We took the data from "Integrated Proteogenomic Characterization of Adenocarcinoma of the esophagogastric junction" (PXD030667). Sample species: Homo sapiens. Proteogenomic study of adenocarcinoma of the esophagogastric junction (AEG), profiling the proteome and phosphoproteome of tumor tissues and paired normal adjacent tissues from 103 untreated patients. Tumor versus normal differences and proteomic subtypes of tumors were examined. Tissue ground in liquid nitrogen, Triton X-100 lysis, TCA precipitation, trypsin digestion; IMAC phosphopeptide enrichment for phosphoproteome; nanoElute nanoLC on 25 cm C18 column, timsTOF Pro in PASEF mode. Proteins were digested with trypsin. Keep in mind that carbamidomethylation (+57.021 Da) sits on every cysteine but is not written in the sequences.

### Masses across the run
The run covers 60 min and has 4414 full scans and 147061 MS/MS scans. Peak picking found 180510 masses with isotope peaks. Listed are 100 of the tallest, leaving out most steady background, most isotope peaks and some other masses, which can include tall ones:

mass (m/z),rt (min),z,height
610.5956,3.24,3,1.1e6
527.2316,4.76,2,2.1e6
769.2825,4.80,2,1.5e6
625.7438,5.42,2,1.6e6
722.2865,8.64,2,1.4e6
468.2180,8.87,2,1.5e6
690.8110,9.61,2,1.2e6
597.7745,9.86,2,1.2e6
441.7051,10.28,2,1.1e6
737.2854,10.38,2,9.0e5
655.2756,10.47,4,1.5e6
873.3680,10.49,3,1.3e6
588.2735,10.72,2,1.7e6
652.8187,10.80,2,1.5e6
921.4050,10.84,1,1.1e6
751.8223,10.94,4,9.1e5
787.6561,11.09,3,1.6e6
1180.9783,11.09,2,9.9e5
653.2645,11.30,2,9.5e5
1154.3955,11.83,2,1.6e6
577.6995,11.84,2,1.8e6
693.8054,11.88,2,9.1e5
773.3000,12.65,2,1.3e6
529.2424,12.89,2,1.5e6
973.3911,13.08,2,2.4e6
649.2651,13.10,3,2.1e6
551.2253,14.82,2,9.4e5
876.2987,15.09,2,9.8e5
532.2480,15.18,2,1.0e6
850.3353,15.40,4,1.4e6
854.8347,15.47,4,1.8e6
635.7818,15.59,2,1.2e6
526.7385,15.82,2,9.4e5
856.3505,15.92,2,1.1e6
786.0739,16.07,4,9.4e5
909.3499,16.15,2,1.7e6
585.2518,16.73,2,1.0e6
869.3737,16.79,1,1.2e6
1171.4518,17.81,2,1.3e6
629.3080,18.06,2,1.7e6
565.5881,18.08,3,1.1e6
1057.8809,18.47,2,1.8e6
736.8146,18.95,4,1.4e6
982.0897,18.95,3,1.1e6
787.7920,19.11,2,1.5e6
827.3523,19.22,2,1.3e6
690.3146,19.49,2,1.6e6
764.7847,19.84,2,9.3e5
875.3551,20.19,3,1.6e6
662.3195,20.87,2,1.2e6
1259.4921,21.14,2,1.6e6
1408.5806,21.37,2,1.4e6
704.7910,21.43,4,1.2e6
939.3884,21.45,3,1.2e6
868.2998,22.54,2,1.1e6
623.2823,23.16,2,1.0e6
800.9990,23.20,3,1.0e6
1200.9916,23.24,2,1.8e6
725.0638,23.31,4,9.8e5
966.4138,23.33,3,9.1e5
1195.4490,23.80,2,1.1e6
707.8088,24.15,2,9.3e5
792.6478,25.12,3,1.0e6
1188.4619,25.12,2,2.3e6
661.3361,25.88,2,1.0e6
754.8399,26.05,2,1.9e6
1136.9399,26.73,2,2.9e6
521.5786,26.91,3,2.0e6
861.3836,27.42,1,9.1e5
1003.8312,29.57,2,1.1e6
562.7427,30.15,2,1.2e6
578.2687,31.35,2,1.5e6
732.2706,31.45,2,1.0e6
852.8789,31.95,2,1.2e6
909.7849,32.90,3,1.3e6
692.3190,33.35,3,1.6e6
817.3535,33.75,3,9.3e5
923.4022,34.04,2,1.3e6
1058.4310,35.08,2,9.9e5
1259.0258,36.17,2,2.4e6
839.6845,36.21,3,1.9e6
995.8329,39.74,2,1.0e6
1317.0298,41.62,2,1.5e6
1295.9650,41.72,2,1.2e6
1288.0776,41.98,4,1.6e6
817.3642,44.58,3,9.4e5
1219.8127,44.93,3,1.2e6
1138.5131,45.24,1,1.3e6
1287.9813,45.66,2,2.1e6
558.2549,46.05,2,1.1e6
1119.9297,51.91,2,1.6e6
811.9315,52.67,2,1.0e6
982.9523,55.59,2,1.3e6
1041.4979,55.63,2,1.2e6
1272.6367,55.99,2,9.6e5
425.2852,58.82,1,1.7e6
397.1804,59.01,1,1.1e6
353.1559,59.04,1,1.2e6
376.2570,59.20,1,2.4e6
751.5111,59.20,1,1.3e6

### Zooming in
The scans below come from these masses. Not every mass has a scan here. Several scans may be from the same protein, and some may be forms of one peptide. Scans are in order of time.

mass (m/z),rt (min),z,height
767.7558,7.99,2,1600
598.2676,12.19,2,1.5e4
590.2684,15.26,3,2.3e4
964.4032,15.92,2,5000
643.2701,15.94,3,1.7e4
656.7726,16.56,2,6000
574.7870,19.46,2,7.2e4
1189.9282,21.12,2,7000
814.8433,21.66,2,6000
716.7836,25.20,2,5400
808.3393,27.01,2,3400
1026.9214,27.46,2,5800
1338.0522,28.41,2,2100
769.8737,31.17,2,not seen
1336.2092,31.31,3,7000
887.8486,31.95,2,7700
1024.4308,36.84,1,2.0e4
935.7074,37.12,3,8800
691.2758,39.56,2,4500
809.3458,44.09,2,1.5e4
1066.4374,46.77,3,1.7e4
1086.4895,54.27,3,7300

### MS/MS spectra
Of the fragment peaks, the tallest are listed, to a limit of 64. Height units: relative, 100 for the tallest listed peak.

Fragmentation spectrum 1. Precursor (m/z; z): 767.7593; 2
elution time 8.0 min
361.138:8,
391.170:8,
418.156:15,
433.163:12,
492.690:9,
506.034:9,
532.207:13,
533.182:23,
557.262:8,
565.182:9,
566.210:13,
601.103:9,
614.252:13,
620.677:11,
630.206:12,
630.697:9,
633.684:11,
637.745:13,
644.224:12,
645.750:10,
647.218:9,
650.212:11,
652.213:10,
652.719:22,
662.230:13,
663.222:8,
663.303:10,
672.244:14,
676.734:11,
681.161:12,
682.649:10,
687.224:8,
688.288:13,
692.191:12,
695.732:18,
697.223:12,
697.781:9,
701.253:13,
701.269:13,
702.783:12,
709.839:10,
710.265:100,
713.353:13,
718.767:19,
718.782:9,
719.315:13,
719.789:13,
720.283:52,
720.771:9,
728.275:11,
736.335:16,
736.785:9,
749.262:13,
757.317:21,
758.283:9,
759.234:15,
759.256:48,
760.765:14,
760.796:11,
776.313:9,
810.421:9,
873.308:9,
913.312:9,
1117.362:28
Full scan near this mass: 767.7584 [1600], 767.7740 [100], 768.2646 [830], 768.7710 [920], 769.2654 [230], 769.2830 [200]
Marked peaks: 418.156 -> b5 | 533.182 -> b6 | 644.224 -> b7-18 | 652.213 -> y11^2 | 662.230 -> b7 | 687.224 -> y12-17^2 | 688.288 -> y6-98 | 695.732 -> y12^2 | 718.767 -> parent-98^2 | 749.262 -> b8 | 759.256 -> parent-17^2 | 873.308 -> y7 | 1117.362 -> y9
Candidate peptides:
  SGSGEDESS(ph)EDEAR [80%]
  SGSGEDES(ph)SEDEAR [5%]
Localization is not certain.
Source protein: RNA polymerase II-associated factor 1 homolog (PAF1, Q8N7H5)

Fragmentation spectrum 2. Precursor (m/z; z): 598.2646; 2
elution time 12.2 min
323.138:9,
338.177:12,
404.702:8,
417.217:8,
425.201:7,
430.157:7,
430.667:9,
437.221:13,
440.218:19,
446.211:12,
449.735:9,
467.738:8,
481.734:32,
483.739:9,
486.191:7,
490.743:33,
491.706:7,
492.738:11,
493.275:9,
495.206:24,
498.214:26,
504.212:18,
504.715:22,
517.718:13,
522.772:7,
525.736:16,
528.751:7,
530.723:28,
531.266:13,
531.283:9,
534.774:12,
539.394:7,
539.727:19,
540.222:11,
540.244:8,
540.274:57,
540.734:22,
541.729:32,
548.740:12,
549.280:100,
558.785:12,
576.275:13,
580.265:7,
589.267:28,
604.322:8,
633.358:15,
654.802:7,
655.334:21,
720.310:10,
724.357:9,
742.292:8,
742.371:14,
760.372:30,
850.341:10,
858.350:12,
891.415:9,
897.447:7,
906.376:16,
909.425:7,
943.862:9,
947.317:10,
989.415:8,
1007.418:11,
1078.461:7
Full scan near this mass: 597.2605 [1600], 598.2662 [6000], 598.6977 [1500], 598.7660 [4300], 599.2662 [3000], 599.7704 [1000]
Marked peaks: 338.177 -> b3 | 404.702 -> b8-98^2 | 490.743 -> b10-98^2 | 492.738 -> y10-98^2 | 495.206 -> b9-18^2 | 498.214 -> y9^2 | 504.212 -> b9^2 | 504.715 -> b9^2 iso1 | 530.723 -> b10-18^2 | 539.727 -> b10^2 | 541.729 -> y10^2 | 549.280 -> parent-98^2 | 589.267 -> parent-18^2 | 604.322 -> y6 | 720.310 -> b6 | 760.372 -> y8-98 | 858.350 -> y8 | 897.447 -> y9-98 | 906.376 -> b8 | 909.425 -> b9-98 | 989.415 -> b9-18 | 1007.418 -> b9 | 1078.461 -> b10
Candidate peptides:
  LSHS(ph)SKGETAV [70%]
  LSHSS(ph)KGETAV [25%]
Localization is not certain.
Source protein: Frizzled-7 (FZD7, O75084)

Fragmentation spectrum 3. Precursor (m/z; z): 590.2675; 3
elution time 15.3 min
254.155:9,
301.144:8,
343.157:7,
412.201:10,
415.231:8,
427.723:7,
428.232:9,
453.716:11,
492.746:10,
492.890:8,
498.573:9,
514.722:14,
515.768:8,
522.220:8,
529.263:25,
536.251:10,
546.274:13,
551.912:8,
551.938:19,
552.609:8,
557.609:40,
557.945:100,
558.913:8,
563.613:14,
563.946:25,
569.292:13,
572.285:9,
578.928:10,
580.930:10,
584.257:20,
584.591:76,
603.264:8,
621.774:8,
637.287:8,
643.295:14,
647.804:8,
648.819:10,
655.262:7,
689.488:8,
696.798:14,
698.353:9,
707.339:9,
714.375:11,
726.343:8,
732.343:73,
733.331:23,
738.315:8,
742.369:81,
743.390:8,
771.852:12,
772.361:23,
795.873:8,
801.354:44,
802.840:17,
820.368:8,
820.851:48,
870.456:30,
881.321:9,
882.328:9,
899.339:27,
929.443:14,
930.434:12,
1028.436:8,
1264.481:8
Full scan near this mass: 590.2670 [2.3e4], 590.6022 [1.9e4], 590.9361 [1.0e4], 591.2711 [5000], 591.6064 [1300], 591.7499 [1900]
Marked peaks: 301.144 -> b3 | 343.157 -> int. IDN | 529.263 -> b5 | 557.609 -> parent-98^3 | 584.257 -> parent-18^3 | 584.591 -> parent-17^3 | 643.295 -> b6 | 647.804 -> b12-98^2 | 696.798 -> b12^2 | 698.353 -> b13-98^2 | 714.375 -> a7 | 732.343 -> y6 | 738.315 -> b13-18^2 | 742.369 -> b7 | 771.852 -> y14-98^2 | 801.354 -> y7-98 | 802.840 -> b14-18^2 | 820.851 -> y14^2 | 870.456 -> b8 | 881.321 -> y7-18 | 882.328 -> y7-17 | 899.339 -> y7 | 929.443 -> y8-98
Candidate peptides:
  KGDIDNVKS(ph)PEETEK [99%]
Source protein: Nucleosome-remodeling factor subunit BPTF (BPTF, Q12830)

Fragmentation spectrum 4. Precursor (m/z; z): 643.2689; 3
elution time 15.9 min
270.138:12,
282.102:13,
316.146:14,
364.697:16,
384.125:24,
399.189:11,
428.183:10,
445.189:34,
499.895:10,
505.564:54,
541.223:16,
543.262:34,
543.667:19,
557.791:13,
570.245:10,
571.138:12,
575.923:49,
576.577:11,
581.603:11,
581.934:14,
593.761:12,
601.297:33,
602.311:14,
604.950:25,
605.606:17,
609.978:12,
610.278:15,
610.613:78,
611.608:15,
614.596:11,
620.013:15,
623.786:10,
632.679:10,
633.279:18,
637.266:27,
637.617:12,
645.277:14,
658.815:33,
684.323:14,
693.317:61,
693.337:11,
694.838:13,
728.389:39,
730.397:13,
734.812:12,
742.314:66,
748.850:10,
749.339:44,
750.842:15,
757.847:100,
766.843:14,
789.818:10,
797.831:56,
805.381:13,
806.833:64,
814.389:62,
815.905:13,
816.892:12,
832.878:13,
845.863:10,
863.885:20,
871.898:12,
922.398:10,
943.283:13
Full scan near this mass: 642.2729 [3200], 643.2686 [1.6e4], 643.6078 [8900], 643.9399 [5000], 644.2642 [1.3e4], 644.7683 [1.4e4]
Marked peaks: 316.146 -> b3 | 364.697 -> y6^2 | 445.189 -> b4 | 557.791 -> y9^2 | 575.923 -> y14^3 | 601.297 -> y10^2 | 610.613 -> parent-98^3 | 637.266 -> parent-18^3 | 658.815 -> y11^2 | 693.337 -> y12-98^2 | 728.389 -> y6 | 742.314 -> y12^2 | 757.847 -> y13-98^2 | 797.831 -> y13-18^2 | 806.833 -> y13^2 | 814.389 -> y14-98^2 | 871.898 -> y15-98^2 | 943.283 -> b8
Candidate peptides:
  SDLES(ph)DSEEKPCAKPR [95%]
Source protein: Chromodomain-helicase-DNA-binding protein 7 (CHD7, Q9P2D1)

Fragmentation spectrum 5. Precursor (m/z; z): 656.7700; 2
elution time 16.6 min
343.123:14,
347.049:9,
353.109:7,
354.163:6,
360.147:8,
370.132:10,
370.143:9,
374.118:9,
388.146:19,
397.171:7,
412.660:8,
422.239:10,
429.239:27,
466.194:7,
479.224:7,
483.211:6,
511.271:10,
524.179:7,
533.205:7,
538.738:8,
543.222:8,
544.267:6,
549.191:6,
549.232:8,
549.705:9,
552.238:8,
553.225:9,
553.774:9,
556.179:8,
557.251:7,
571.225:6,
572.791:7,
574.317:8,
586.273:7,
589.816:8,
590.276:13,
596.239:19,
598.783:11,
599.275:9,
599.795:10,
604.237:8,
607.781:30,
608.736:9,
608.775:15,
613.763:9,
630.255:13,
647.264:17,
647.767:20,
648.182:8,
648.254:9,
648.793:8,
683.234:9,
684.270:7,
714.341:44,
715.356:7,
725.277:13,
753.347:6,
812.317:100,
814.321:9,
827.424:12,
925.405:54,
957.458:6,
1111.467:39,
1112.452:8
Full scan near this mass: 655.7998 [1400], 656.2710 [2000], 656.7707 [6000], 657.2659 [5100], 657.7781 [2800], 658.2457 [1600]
Marked peaks: 370.132 -> b4-18 | 388.146 -> b4 | 429.239 -> y5 | 483.211 -> b5-18 | 571.225 -> b6-17 | 596.239 -> y6 | 607.781 -> parent-98^2 | 647.767 -> parent-18^2 | 648.254 -> parent-17^2 | 714.341 -> y8-98 | 725.277 -> y7 | 812.317 -> y8 | 827.424 -> y9-98 | 925.405 -> y9 | 1111.467 -> y11
Candidate peptides:
  SNGELSES(ph)PGAGK [99%]
Source protein: Nucleosome-remodeling factor subunit BPTF (BPTF, Q12830)

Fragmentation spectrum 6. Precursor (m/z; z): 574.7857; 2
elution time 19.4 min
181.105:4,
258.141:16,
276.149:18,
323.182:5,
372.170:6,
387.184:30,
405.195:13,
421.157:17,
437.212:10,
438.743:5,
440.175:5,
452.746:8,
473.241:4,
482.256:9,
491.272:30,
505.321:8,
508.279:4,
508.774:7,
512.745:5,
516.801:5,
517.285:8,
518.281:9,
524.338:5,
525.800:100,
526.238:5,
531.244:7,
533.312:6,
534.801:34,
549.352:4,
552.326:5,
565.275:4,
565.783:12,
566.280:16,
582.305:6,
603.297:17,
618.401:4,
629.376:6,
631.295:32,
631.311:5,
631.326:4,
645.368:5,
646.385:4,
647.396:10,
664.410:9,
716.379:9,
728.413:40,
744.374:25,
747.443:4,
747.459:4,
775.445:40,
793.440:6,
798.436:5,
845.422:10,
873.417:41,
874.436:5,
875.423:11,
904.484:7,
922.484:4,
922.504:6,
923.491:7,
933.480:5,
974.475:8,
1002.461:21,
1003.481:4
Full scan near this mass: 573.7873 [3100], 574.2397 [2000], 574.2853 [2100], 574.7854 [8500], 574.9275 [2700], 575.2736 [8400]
Marked peaks: 258.141 -> y2-18 | 323.182 -> b3-98 | 387.184 -> y3-18 | 405.195 -> y3 | 421.157 -> b3 | 437.212 -> b7^2 | 452.746 -> b8-98^2 | 518.281 -> y4 | 525.800 -> parent-98^2 | 533.312 -> b5-98 | 565.783 -> parent-18^2 | 566.280 -> parent-18^2 iso1 | 603.297 -> a5 | 631.295 -> b5 | 716.379 -> a6 | 728.413 -> y6 | 744.374 -> b6 | 775.445 -> b7-98 | 845.422 -> a7 | 873.417 -> b7 | 904.484 -> b8-98 | 1002.461 -> b8
Candidate peptides:
  PRS(ph)PILEEK [99%]
Source protein: Nucleosome-remodeling factor subunit BPTF (BPTF, Q12830)

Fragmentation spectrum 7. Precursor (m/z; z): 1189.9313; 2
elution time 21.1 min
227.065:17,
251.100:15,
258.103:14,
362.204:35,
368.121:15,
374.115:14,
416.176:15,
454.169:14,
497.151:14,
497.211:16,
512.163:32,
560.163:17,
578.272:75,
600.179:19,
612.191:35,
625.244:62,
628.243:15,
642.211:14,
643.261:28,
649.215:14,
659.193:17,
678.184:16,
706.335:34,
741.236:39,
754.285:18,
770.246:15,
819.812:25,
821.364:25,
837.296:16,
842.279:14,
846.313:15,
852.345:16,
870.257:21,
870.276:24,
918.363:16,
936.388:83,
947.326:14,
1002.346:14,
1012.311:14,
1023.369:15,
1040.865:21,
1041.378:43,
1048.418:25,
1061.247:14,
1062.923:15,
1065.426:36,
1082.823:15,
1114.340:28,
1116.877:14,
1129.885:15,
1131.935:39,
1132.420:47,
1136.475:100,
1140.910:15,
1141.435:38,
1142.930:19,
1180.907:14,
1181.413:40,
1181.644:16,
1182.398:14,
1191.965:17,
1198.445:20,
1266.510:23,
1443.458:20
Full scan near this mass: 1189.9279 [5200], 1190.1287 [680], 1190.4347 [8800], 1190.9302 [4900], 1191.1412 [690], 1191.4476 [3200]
Marked peaks: 362.204 -> y4 | 368.121 -> b3 | 416.176 -> int. QSEA | 578.272 -> y6 | 612.191 -> b5 | 643.261 -> b6-98 | 706.335 -> y7 | 741.236 -> b6 | 819.812 -> y15^2 | 821.364 -> y8 | 842.279 -> a7 | 870.276 -> b7 | 918.363 -> y9-18 | 936.388 -> y9 | 1040.865 -> y19-98^2 | 1048.418 -> y10-17 | 1065.426 -> y10 | 1114.340 -> b9 | 1136.475 -> y11 | 1180.907 -> parent-18^2 | 1181.413 -> parent-17^2 | 1443.458 -> b12
Candidate peptides:
  LSS(ph)EDEEEDEAEDDQSEASGK [55%]
  LS(ph)SEDEEEDEAEDDQSEASGK [45%]
Localization is not certain.
Source protein: Neuroguidin (NGDN, Q8NEJ9)

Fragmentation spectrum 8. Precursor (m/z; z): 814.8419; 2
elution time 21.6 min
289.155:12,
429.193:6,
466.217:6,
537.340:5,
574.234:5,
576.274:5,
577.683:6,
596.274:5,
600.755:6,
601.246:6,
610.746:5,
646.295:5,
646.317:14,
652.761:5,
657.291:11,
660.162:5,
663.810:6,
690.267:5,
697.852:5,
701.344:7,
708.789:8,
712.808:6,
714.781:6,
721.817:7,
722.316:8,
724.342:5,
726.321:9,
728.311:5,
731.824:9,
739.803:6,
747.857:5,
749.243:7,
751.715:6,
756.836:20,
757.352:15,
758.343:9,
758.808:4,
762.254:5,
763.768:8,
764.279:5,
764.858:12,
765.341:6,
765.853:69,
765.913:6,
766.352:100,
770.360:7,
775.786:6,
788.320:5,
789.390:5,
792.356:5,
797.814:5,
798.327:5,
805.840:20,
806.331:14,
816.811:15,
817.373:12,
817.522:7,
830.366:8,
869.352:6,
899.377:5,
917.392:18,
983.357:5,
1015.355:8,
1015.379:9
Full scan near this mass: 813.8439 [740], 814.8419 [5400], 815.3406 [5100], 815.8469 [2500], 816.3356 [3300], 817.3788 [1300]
Marked peaks: 429.193 -> b4 | 600.755 -> y10^2 | 646.317 -> y5 | 657.291 -> y11^2 | 701.344 -> b7 | 712.808 -> y12-18^2 | 721.817 -> y12^2 | 722.316 -> y12^2 iso1 | 765.853 -> parent-98^2 | 766.352 -> parent-98^2 iso1 | 770.360 -> b8-98 | 805.840 -> parent-18^2 | 806.331 -> parent-17^2 | 830.366 -> y7-98 | 917.392 -> y8-98 | 983.357 -> b9 | 1015.379 -> y8
Candidate peptides:
  GEELGKSS(ph)DLEDNR [90%]
  GEELGKS(ph)SDLEDNR [5%]
Localization is not certain.
Source protein: Signal-induced proliferation-associated 1-like protein 1 (SIPA1L1, O43166)

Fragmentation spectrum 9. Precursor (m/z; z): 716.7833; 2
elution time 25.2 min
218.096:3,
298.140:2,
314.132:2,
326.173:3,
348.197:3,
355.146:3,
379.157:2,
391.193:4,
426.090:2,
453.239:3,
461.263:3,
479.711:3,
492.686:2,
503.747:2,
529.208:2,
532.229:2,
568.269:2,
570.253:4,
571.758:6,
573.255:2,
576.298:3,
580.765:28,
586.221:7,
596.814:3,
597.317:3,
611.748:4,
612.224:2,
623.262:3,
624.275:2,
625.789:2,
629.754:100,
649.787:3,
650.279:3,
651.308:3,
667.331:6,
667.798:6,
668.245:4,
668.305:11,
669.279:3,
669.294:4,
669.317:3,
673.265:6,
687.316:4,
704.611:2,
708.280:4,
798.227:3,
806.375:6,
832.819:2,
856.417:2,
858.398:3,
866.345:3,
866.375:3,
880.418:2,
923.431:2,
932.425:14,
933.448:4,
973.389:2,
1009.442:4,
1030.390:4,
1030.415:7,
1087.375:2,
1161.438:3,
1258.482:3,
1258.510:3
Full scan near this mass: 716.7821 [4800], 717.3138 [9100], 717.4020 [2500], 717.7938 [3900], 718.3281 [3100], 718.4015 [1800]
Marked peaks: 461.263 -> y4 | 529.208 -> b6-98 | 576.298 -> y5 | 580.765 -> y11-98^2 | 624.275 -> y12-98^2 | 629.754 -> y11^2 | 667.798 -> parent-98^2 | 673.265 -> y12^2 | 708.280 -> parent-17^2 | 806.375 -> y7 | 932.425 -> y9-98 | 973.389 -> y8 | 1030.415 -> y9 | 1161.438 -> y10 | 1258.510 -> y11
Candidate peptides:
  SSPMGS(ph)TEDLNSK [95%]
Source protein: Signal-induced proliferation-associated 1-like protein 1 (SIPA1L1, O43166)

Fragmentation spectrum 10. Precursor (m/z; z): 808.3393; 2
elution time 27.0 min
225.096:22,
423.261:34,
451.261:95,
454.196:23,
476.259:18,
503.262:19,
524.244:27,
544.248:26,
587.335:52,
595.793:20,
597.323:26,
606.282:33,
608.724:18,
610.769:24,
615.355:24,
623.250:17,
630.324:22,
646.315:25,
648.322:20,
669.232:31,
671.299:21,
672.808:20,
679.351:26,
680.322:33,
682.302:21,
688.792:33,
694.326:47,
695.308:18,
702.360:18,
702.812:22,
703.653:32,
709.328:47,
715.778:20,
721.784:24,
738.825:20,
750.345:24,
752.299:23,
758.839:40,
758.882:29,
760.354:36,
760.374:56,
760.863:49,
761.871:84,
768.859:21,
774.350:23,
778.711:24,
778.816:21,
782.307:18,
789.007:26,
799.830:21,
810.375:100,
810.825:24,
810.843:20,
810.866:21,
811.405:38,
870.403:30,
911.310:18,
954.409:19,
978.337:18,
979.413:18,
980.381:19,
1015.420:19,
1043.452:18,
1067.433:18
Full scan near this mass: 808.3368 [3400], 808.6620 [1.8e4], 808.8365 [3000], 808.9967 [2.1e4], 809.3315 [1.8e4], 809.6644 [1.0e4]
Marked peaks: 225.096 -> b2 | 451.261 -> b4 | 709.328 -> y6 | 799.830 -> parent-17^2 | 1067.433 -> y10-98
Candidate peptides:
  SHLLS(ph)SSDAEGNYR [45%]
  SHLLSS(ph)SDAEGNYR [10%]
Localization is not certain.
Source protein: Nucleosome-remodeling factor subunit BPTF (BPTF, Q12830), if the peptide is right

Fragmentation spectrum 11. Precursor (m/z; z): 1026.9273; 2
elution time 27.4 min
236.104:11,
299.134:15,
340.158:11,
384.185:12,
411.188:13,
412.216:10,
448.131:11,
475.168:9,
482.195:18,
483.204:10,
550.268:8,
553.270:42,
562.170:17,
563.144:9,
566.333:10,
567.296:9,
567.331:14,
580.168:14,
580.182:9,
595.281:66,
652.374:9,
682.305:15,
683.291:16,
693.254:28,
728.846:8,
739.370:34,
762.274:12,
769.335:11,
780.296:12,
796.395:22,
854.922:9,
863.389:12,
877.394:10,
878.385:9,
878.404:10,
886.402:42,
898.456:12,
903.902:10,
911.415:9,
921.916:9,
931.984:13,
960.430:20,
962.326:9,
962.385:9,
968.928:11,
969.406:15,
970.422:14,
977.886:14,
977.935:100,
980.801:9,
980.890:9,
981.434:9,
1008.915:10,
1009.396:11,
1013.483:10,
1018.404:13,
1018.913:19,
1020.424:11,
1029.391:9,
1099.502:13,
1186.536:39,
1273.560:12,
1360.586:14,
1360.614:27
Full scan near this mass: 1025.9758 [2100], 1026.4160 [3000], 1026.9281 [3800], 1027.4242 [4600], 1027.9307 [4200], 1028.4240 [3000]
Marked peaks: 299.134 -> int. PSN | 412.216 -> int. PSNL | 448.131 -> b4-18 | 482.195 -> b5-98 | 553.270 -> y5 | 562.170 -> b5-18 | 563.144 -> b5-17 | 580.182 -> b5 | 595.281 -> b6-98 | 682.305 -> b7-98 | 693.254 -> b6 | 728.846 -> y15-17^2 | 739.370 -> y7 | 762.274 -> b7-18 | 769.335 -> b8-98 | 780.296 -> b7 | 796.395 -> y8 | 877.394 -> y18-18^2 | 886.402 -> y18^2 | 977.935 -> parent-98^2 | 1018.404 -> parent-17^2 | 1018.913 -> parent-17^2 iso1 | 1099.502 -> y11 | 1186.536 -> y12 | 1273.560 -> y13 | 1360.586 -> y14
Candidate peptides:
  NS(ph)PSNLSSSSDTGSVGGTYR [80%]
  NSPS(ph)NLSSSSDTGSVGGTYR [10%]
Localization is not certain.
Source protein: Signal-induced proliferation-associated 1-like protein 1 (SIPA1L1, O43166)

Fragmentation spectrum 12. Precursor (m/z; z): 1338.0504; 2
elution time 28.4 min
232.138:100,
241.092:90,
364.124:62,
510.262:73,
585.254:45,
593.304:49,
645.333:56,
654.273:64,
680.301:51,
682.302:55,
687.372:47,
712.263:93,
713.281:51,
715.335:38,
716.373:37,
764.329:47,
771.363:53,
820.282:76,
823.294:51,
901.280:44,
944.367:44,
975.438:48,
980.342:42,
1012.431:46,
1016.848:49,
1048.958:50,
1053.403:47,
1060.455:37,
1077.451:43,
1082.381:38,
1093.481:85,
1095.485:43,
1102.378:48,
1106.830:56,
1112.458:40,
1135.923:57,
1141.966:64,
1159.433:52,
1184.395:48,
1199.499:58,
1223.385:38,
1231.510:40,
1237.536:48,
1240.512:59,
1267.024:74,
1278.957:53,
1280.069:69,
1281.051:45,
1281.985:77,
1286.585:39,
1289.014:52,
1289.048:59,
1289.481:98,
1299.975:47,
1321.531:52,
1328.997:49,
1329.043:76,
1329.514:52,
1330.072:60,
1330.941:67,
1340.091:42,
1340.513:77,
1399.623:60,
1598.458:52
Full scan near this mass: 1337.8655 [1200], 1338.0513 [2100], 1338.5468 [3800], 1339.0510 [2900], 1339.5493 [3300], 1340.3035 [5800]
Marked peaks: 232.138 -> y2 | 241.092 -> b3-18 | 712.263 -> y6 | 715.335 -> y7-98 | 1012.431 -> b11-17 | 1053.403 -> y9-18 | 1060.455 -> y10-98 | 1289.048 -> parent-98^2 | 1329.043 -> parent-18^2 | 1399.623 -> b15-17
Candidate peptides:
  GNSVSANLGDNTTNATSEETS(ph)PSEGR [35%]
  GNSVSANLGDNTTNATSEETSPS(ph)EGR [20%]
Localization is not certain.
Source protein: Nucleosome-remodeling factor subunit BPTF (BPTF, Q12830), if the peptide is right

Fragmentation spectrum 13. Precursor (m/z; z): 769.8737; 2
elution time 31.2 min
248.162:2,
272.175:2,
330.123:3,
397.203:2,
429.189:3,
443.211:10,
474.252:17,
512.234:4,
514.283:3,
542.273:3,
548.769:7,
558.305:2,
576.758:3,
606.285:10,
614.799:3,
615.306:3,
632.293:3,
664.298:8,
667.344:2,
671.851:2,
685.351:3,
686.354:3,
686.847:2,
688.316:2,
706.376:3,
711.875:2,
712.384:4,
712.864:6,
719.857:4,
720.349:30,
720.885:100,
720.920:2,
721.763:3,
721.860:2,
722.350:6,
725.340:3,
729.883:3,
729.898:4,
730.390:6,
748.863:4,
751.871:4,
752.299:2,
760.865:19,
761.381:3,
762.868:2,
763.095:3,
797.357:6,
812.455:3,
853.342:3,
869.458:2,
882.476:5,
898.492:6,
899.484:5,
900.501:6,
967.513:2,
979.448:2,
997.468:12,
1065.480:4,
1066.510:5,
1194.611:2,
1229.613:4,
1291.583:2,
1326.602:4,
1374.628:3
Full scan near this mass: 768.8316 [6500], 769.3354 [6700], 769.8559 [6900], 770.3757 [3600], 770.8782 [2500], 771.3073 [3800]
Marked peaks: 248.162 -> y2 | 443.211 -> b4 | 474.252 -> y4 | 514.283 -> a5 | 542.273 -> b5 | 548.769 -> y9^2 | 606.285 -> y10^2 | 614.799 -> y11-98^2 | 615.306 -> y11-98^2 iso1 | 688.316 -> b12-17^2 | 720.349 -> y12^2 | 720.885 -> parent-98^2 | 760.865 -> parent-18^2 | 797.357 -> y6 | 812.455 -> y7-98 | 898.492 -> b8 | 899.484 -> y8-98 | 967.513 -> b9-98 | 979.448 -> y8-18 | 997.468 -> y8 | 1065.480 -> b9 | 1291.583 -> b11 | 1326.602 -> y11 | 1374.628 -> b12-18
Candidate peptides:
  VLDDVSIRS(ph)PETK [99%]
Source protein: Nucleosome-remodeling factor subunit BPTF (BPTF, Q12830)

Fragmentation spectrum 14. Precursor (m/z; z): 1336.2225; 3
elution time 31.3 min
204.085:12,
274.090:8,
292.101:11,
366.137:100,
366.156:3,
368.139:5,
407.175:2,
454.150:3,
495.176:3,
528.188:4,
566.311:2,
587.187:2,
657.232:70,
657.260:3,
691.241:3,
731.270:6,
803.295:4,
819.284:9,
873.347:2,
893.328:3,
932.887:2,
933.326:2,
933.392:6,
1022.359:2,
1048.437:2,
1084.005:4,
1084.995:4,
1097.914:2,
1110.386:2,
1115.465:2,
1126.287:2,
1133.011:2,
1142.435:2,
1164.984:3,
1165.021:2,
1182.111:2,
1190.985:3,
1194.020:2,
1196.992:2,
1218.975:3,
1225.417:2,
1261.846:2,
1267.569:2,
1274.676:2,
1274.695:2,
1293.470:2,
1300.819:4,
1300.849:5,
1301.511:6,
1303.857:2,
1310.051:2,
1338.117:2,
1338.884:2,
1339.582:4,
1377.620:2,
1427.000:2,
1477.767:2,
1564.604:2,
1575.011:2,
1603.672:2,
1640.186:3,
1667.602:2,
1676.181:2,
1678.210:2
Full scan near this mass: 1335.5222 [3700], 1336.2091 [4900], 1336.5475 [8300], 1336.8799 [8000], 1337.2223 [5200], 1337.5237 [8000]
Marked peaks: no ion series assigned
Candidate peptides: no confident match

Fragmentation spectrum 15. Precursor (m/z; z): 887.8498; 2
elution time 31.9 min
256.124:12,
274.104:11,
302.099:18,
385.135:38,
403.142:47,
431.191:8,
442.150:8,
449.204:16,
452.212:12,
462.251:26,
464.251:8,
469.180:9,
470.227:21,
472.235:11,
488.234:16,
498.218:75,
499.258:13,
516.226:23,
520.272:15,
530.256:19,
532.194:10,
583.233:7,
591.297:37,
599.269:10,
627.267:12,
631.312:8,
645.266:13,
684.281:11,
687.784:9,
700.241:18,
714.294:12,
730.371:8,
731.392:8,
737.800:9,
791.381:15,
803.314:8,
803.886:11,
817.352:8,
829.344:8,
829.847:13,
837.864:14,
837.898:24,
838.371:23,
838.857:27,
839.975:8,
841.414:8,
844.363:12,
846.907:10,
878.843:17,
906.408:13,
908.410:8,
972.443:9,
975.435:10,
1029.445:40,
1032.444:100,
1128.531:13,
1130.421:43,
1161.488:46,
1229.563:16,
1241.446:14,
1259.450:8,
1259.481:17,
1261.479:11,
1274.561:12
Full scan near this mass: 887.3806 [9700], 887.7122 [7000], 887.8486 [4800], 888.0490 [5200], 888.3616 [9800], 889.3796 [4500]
Marked peaks: 274.104 -> a3 | 302.099 -> b3 | 385.135 -> b4-18 | 403.142 -> b4 | 462.251 -> y4 | 488.234 -> a5 | 498.218 -> b5-18 | 516.226 -> b5 | 591.297 -> y5 | 627.267 -> b6-18 | 645.266 -> b6 | 684.281 -> b7-18 | 791.381 -> y7 | 838.857 -> parent-98^2 | 878.843 -> parent-18^2 | 906.408 -> y8 | 975.435 -> y9-98 | 1032.444 -> y10-98 | 1130.421 -> y10 | 1161.488 -> y11-98 | 1241.446 -> y11-18 | 1259.481 -> y11 | 1274.561 -> y12-98
Candidate peptides:
  DGETLEGS(ph)DAEESLDK [99%]
Source protein: Chromodomain-helicase-DNA-binding protein 7 (CHD7, Q9P2D1)

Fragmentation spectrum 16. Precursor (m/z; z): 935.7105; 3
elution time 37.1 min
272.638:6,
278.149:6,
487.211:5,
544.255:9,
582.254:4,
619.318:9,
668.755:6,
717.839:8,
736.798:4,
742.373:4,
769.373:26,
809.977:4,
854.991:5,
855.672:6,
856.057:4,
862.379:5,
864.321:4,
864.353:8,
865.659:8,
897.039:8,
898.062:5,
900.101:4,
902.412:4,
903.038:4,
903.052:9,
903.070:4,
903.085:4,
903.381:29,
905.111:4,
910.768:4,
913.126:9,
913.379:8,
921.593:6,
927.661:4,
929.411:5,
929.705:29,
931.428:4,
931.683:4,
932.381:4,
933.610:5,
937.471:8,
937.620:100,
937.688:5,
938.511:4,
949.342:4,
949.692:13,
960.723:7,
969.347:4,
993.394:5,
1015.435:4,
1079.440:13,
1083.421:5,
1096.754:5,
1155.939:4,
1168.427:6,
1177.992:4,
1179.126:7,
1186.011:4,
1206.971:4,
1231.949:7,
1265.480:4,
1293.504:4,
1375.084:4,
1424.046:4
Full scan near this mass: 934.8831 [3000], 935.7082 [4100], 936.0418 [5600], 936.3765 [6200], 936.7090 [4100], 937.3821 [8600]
Marked peaks: 278.149 -> y2 | 903.052 -> parent-98^3 | 903.381 -> b15-18^2 | 929.705 -> parent-18^3 | 1079.440 -> y9 | 1083.421 -> b9 | 1206.971 -> b20^2
Candidate peptides:
  ELLDS(ph)DSDKPCKEEPMEVDDDMK [35%]
  ELLDSDS(ph)DKPCKEEPMEVDDDMK [20%]
Localization is not certain.
Source protein: Nucleosome-remodeling factor subunit BPTF (BPTF, Q12830), if the peptide is right

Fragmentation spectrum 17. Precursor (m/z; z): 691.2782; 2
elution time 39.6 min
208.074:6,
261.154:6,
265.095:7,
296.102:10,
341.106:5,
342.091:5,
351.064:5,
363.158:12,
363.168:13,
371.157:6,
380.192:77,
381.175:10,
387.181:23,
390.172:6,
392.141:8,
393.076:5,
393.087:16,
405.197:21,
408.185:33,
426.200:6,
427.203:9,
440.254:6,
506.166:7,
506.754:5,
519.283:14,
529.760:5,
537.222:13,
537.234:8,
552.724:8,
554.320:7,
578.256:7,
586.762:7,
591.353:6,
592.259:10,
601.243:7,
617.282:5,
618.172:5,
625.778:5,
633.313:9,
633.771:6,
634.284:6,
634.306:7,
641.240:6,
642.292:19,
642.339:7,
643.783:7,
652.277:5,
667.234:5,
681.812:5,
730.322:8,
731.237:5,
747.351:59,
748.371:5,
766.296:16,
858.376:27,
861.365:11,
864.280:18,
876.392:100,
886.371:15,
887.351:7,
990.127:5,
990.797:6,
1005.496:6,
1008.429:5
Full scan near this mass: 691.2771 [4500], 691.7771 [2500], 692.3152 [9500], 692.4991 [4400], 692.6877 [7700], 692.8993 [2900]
Marked peaks: 208.074 -> b2-18 | 387.181 -> y3-18 | 393.076 -> b3 | 405.197 -> y3 | 408.185 -> b4-98 | 506.166 -> b4 | 529.760 -> y9-98^2 | 537.234 -> b5-98 | 618.172 -> b5-17 | 633.313 -> y5 | 642.292 -> parent-98^2 | 730.322 -> y6-17 | 731.237 -> b6-18 | 747.351 -> y6 | 766.296 -> b7-98 | 858.376 -> y7-18 | 864.280 -> b7 | 876.392 -> y7 | 1008.429 -> b9-98
Candidate peptides:
  (pyro)-QNS(ph)IENDIEEK [99%]
Source protein: Nucleosome-remodeling factor subunit BPTF (BPTF, Q12830)

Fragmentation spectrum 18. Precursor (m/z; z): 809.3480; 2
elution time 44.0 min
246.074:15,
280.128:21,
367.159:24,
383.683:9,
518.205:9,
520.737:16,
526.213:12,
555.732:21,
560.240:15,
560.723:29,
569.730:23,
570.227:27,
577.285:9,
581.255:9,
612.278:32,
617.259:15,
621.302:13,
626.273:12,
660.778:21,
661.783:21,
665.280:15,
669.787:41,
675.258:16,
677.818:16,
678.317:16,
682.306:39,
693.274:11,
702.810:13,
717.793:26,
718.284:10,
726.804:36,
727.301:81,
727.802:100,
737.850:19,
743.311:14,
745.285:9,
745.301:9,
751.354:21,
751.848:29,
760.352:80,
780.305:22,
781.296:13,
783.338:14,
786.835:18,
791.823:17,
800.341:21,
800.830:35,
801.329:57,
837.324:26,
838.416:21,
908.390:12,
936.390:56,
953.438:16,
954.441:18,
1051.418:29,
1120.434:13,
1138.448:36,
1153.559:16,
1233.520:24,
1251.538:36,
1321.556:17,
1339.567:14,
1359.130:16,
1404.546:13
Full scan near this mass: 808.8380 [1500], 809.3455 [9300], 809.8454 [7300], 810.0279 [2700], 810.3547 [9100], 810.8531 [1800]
Marked peaks: 367.159 -> b4-18 | 520.737 -> b10-98^2 | 560.723 -> y9^2 | 569.730 -> b10^2 | 570.227 -> b10^2 iso1 | 617.259 -> y10^2 | 727.301 -> b13-18^2 | 727.802 -> b13-18^2 iso1 | 743.311 -> y13-17^2 | 760.352 -> parent-98^2 | 780.305 -> y7-17 | 800.341 -> parent-18^2 | 800.830 -> parent-17^2 | 801.329 -> parent-17^2 iso1 | 953.438 -> y8 | 954.441 -> y8 iso1 | 1120.434 -> y9 | 1138.448 -> b10 | 1233.520 -> y10
Candidate peptides:
  DATPLS(ph)RAMDFEGK [55%]
  DAT(ph)PLSRAMDFEGK [35%]
Localization is not certain.
Source protein: Nucleosome-remodeling factor subunit BPTF (BPTF, Q12830)

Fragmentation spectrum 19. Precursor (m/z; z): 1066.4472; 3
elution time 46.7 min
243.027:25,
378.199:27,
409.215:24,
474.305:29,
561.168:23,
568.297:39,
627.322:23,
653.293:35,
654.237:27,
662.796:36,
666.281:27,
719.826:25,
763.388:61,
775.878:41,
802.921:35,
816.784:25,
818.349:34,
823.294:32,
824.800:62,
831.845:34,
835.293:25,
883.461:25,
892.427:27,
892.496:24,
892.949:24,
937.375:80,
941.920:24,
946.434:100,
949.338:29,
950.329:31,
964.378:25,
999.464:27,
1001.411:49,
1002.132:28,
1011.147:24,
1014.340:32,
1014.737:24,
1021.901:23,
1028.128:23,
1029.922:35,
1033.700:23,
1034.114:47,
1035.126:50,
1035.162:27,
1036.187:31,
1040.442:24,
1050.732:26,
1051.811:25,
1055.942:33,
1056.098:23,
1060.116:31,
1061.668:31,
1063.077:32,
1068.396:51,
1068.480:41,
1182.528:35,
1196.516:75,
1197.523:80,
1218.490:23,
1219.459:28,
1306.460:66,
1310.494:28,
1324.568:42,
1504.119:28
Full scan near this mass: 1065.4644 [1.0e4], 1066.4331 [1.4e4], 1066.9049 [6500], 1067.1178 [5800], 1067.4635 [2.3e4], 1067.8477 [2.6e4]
Marked peaks: 474.305 -> y4 | 568.297 -> int. PEDLI | 662.796 -> y12^2 | 666.281 -> b6-98 | 763.388 -> y7 | 775.878 -> y14^2 | 835.293 -> b7 | 892.427 -> y8 | 946.434 -> y17^2 | 949.338 -> b8 | 1196.516 -> y11 | 1197.523 -> y11 iso1 | 1306.460 -> b11 | 1324.568 -> y12
Candidate peptides:
  QEQS(ph)PNANNDQPEDLIQGCSESDSSVLR [90%]
Source protein: Nucleosome-remodeling factor subunit BPTF (BPTF, Q12830)

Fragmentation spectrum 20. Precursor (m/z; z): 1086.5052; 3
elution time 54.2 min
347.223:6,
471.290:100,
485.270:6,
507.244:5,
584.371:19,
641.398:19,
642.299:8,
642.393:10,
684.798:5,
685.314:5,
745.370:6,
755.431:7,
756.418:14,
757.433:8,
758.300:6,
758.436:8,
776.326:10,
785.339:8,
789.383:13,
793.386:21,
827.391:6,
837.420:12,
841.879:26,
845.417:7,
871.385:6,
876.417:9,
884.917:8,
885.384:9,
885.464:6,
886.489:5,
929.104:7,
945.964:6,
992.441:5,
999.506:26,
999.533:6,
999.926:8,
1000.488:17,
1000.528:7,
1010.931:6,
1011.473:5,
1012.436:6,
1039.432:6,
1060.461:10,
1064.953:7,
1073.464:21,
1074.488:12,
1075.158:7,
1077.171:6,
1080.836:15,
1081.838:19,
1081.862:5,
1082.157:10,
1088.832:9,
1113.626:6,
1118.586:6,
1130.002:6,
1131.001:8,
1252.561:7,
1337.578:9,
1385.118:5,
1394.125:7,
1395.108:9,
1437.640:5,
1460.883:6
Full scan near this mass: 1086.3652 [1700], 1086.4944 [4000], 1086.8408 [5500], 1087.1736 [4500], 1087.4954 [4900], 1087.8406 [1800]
Marked peaks: 471.290 -> y4 | 485.270 -> b5-98 | 584.371 -> y5 | 641.398 -> y6 | 684.798 -> b12^2 | 755.431 -> y7 | 776.326 -> b14-18^2 | 785.339 -> b14^2 | 793.386 -> b7 | 841.879 -> b15^2 | 876.417 -> b8-18 | 885.384 -> b16^2 | 999.506 -> y9 | 999.926 -> b18^2 | 1064.953 -> b19-17^2 | 1073.464 -> b19^2 | 1074.488 -> y19^2 | 1080.836 -> parent-17^3 | 1130.002 -> b20^2 | 1337.578 -> b24^2 | 1385.118 -> b25-18^2 | 1394.125 -> b25^2 | 1437.640 -> b13-18
Candidate peptides:
  KVTSS(ph)PITSEEESNLSNDFIDENGLPINK [70%]
  KVTS(ph)SPITSEEESNLSNDFIDENGLPINK [20%]
  KVT(ph)SSPITSEEESNLSNDFIDENGLPINK [5%]
Localization is not certain.
Source protein: Nucleosome-remodeling factor subunit BPTF (BPTF, Q12830)

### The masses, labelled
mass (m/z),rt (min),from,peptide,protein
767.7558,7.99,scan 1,SGSGEDESS(ph)EDEAR (site uncertain),PAF1
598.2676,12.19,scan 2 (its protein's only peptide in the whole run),LSHS(ph)SKGETAV (site uncertain),FZD7 (rests on one peptide)
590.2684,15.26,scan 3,KGDIDNVKS(ph)PEETEK,BPTF
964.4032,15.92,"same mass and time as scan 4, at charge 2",SDLES(ph)DSEEKPCAKPR,CHD7
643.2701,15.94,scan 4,SDLES(ph)DSEEKPCAKPR,CHD7
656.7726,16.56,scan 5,SNGELSES(ph)PGAGK,BPTF
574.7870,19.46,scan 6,PRS(ph)PILEEK,BPTF
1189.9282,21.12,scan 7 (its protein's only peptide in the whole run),LSS(ph)EDEEEDEAEDDQSEASGK (site uncertain),NGDN (rests on one peptide)
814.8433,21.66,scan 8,GEELGKSS(ph)DLEDNR (site uncertain),SIPA1L1
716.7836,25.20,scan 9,SSPMGS(ph)TEDLNSK,SIPA1L1
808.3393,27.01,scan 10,SHLLS(ph)SSDAEGNYR (only a guess),"BPTF, if the peptide is right"
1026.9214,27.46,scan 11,NS(ph)PSNLSSSSDTGSVGGTYR (site uncertain),SIPA1L1
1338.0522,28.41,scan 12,GNSVSANLGDNTTNATSEETS(ph)PSEGR (only a guess),"BPTF, if the peptide is right"
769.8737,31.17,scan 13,VLDDVSIRS(ph)PETK,BPTF
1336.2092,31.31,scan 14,unlabelled,-
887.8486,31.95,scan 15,DGETLEGS(ph)DAEESLDK,CHD7
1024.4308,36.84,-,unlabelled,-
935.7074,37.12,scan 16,ELLDS(ph)DSDKPCKEEPMEVDDDMK (only a guess),"BPTF, if the peptide is right"
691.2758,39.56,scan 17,(pyro)-QNS(ph)IENDIEEK,BPTF
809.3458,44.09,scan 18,DATPLS(ph)RAMDFEGK (site uncertain),BPTF
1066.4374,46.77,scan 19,QEQS(ph)PNANNDQPEDLIQGCSESDSSVLR,BPTF
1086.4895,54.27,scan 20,KVTSS(ph)PITSEEESNLSNDFIDENGLPINK (site uncertain),BPTF

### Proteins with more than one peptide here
- Scans 3, 5, 6, 13, 17, 18, 19 and 20: 8 peptides of Nucleosome-remodeling factor subunit BPTF (BPTF, Q12830). These scans cover residues 214-222, 564-578, 756-768, 1248-1275, 1292-1304, 1308-1318, 1391-1404 and 1669-1697 of its 3046 residues. Scans 10, 12 and 16 may belong here too.
- Scans 4 and 15: 2 peptides of Chromodomain-helicase-DNA-binding protein 7 (CHD7, Q9P2D1). These scans cover residues 1577-1592 and 2949-2964 of its 2997 residues.
- Scans 8, 9 and 11: 3 peptides of Signal-induced proliferation-associated 1-like protein 1 (SIPA1L1, O43166). These scans cover residues 304-317, 383-395 and 1148-1167 of its 1804 residues.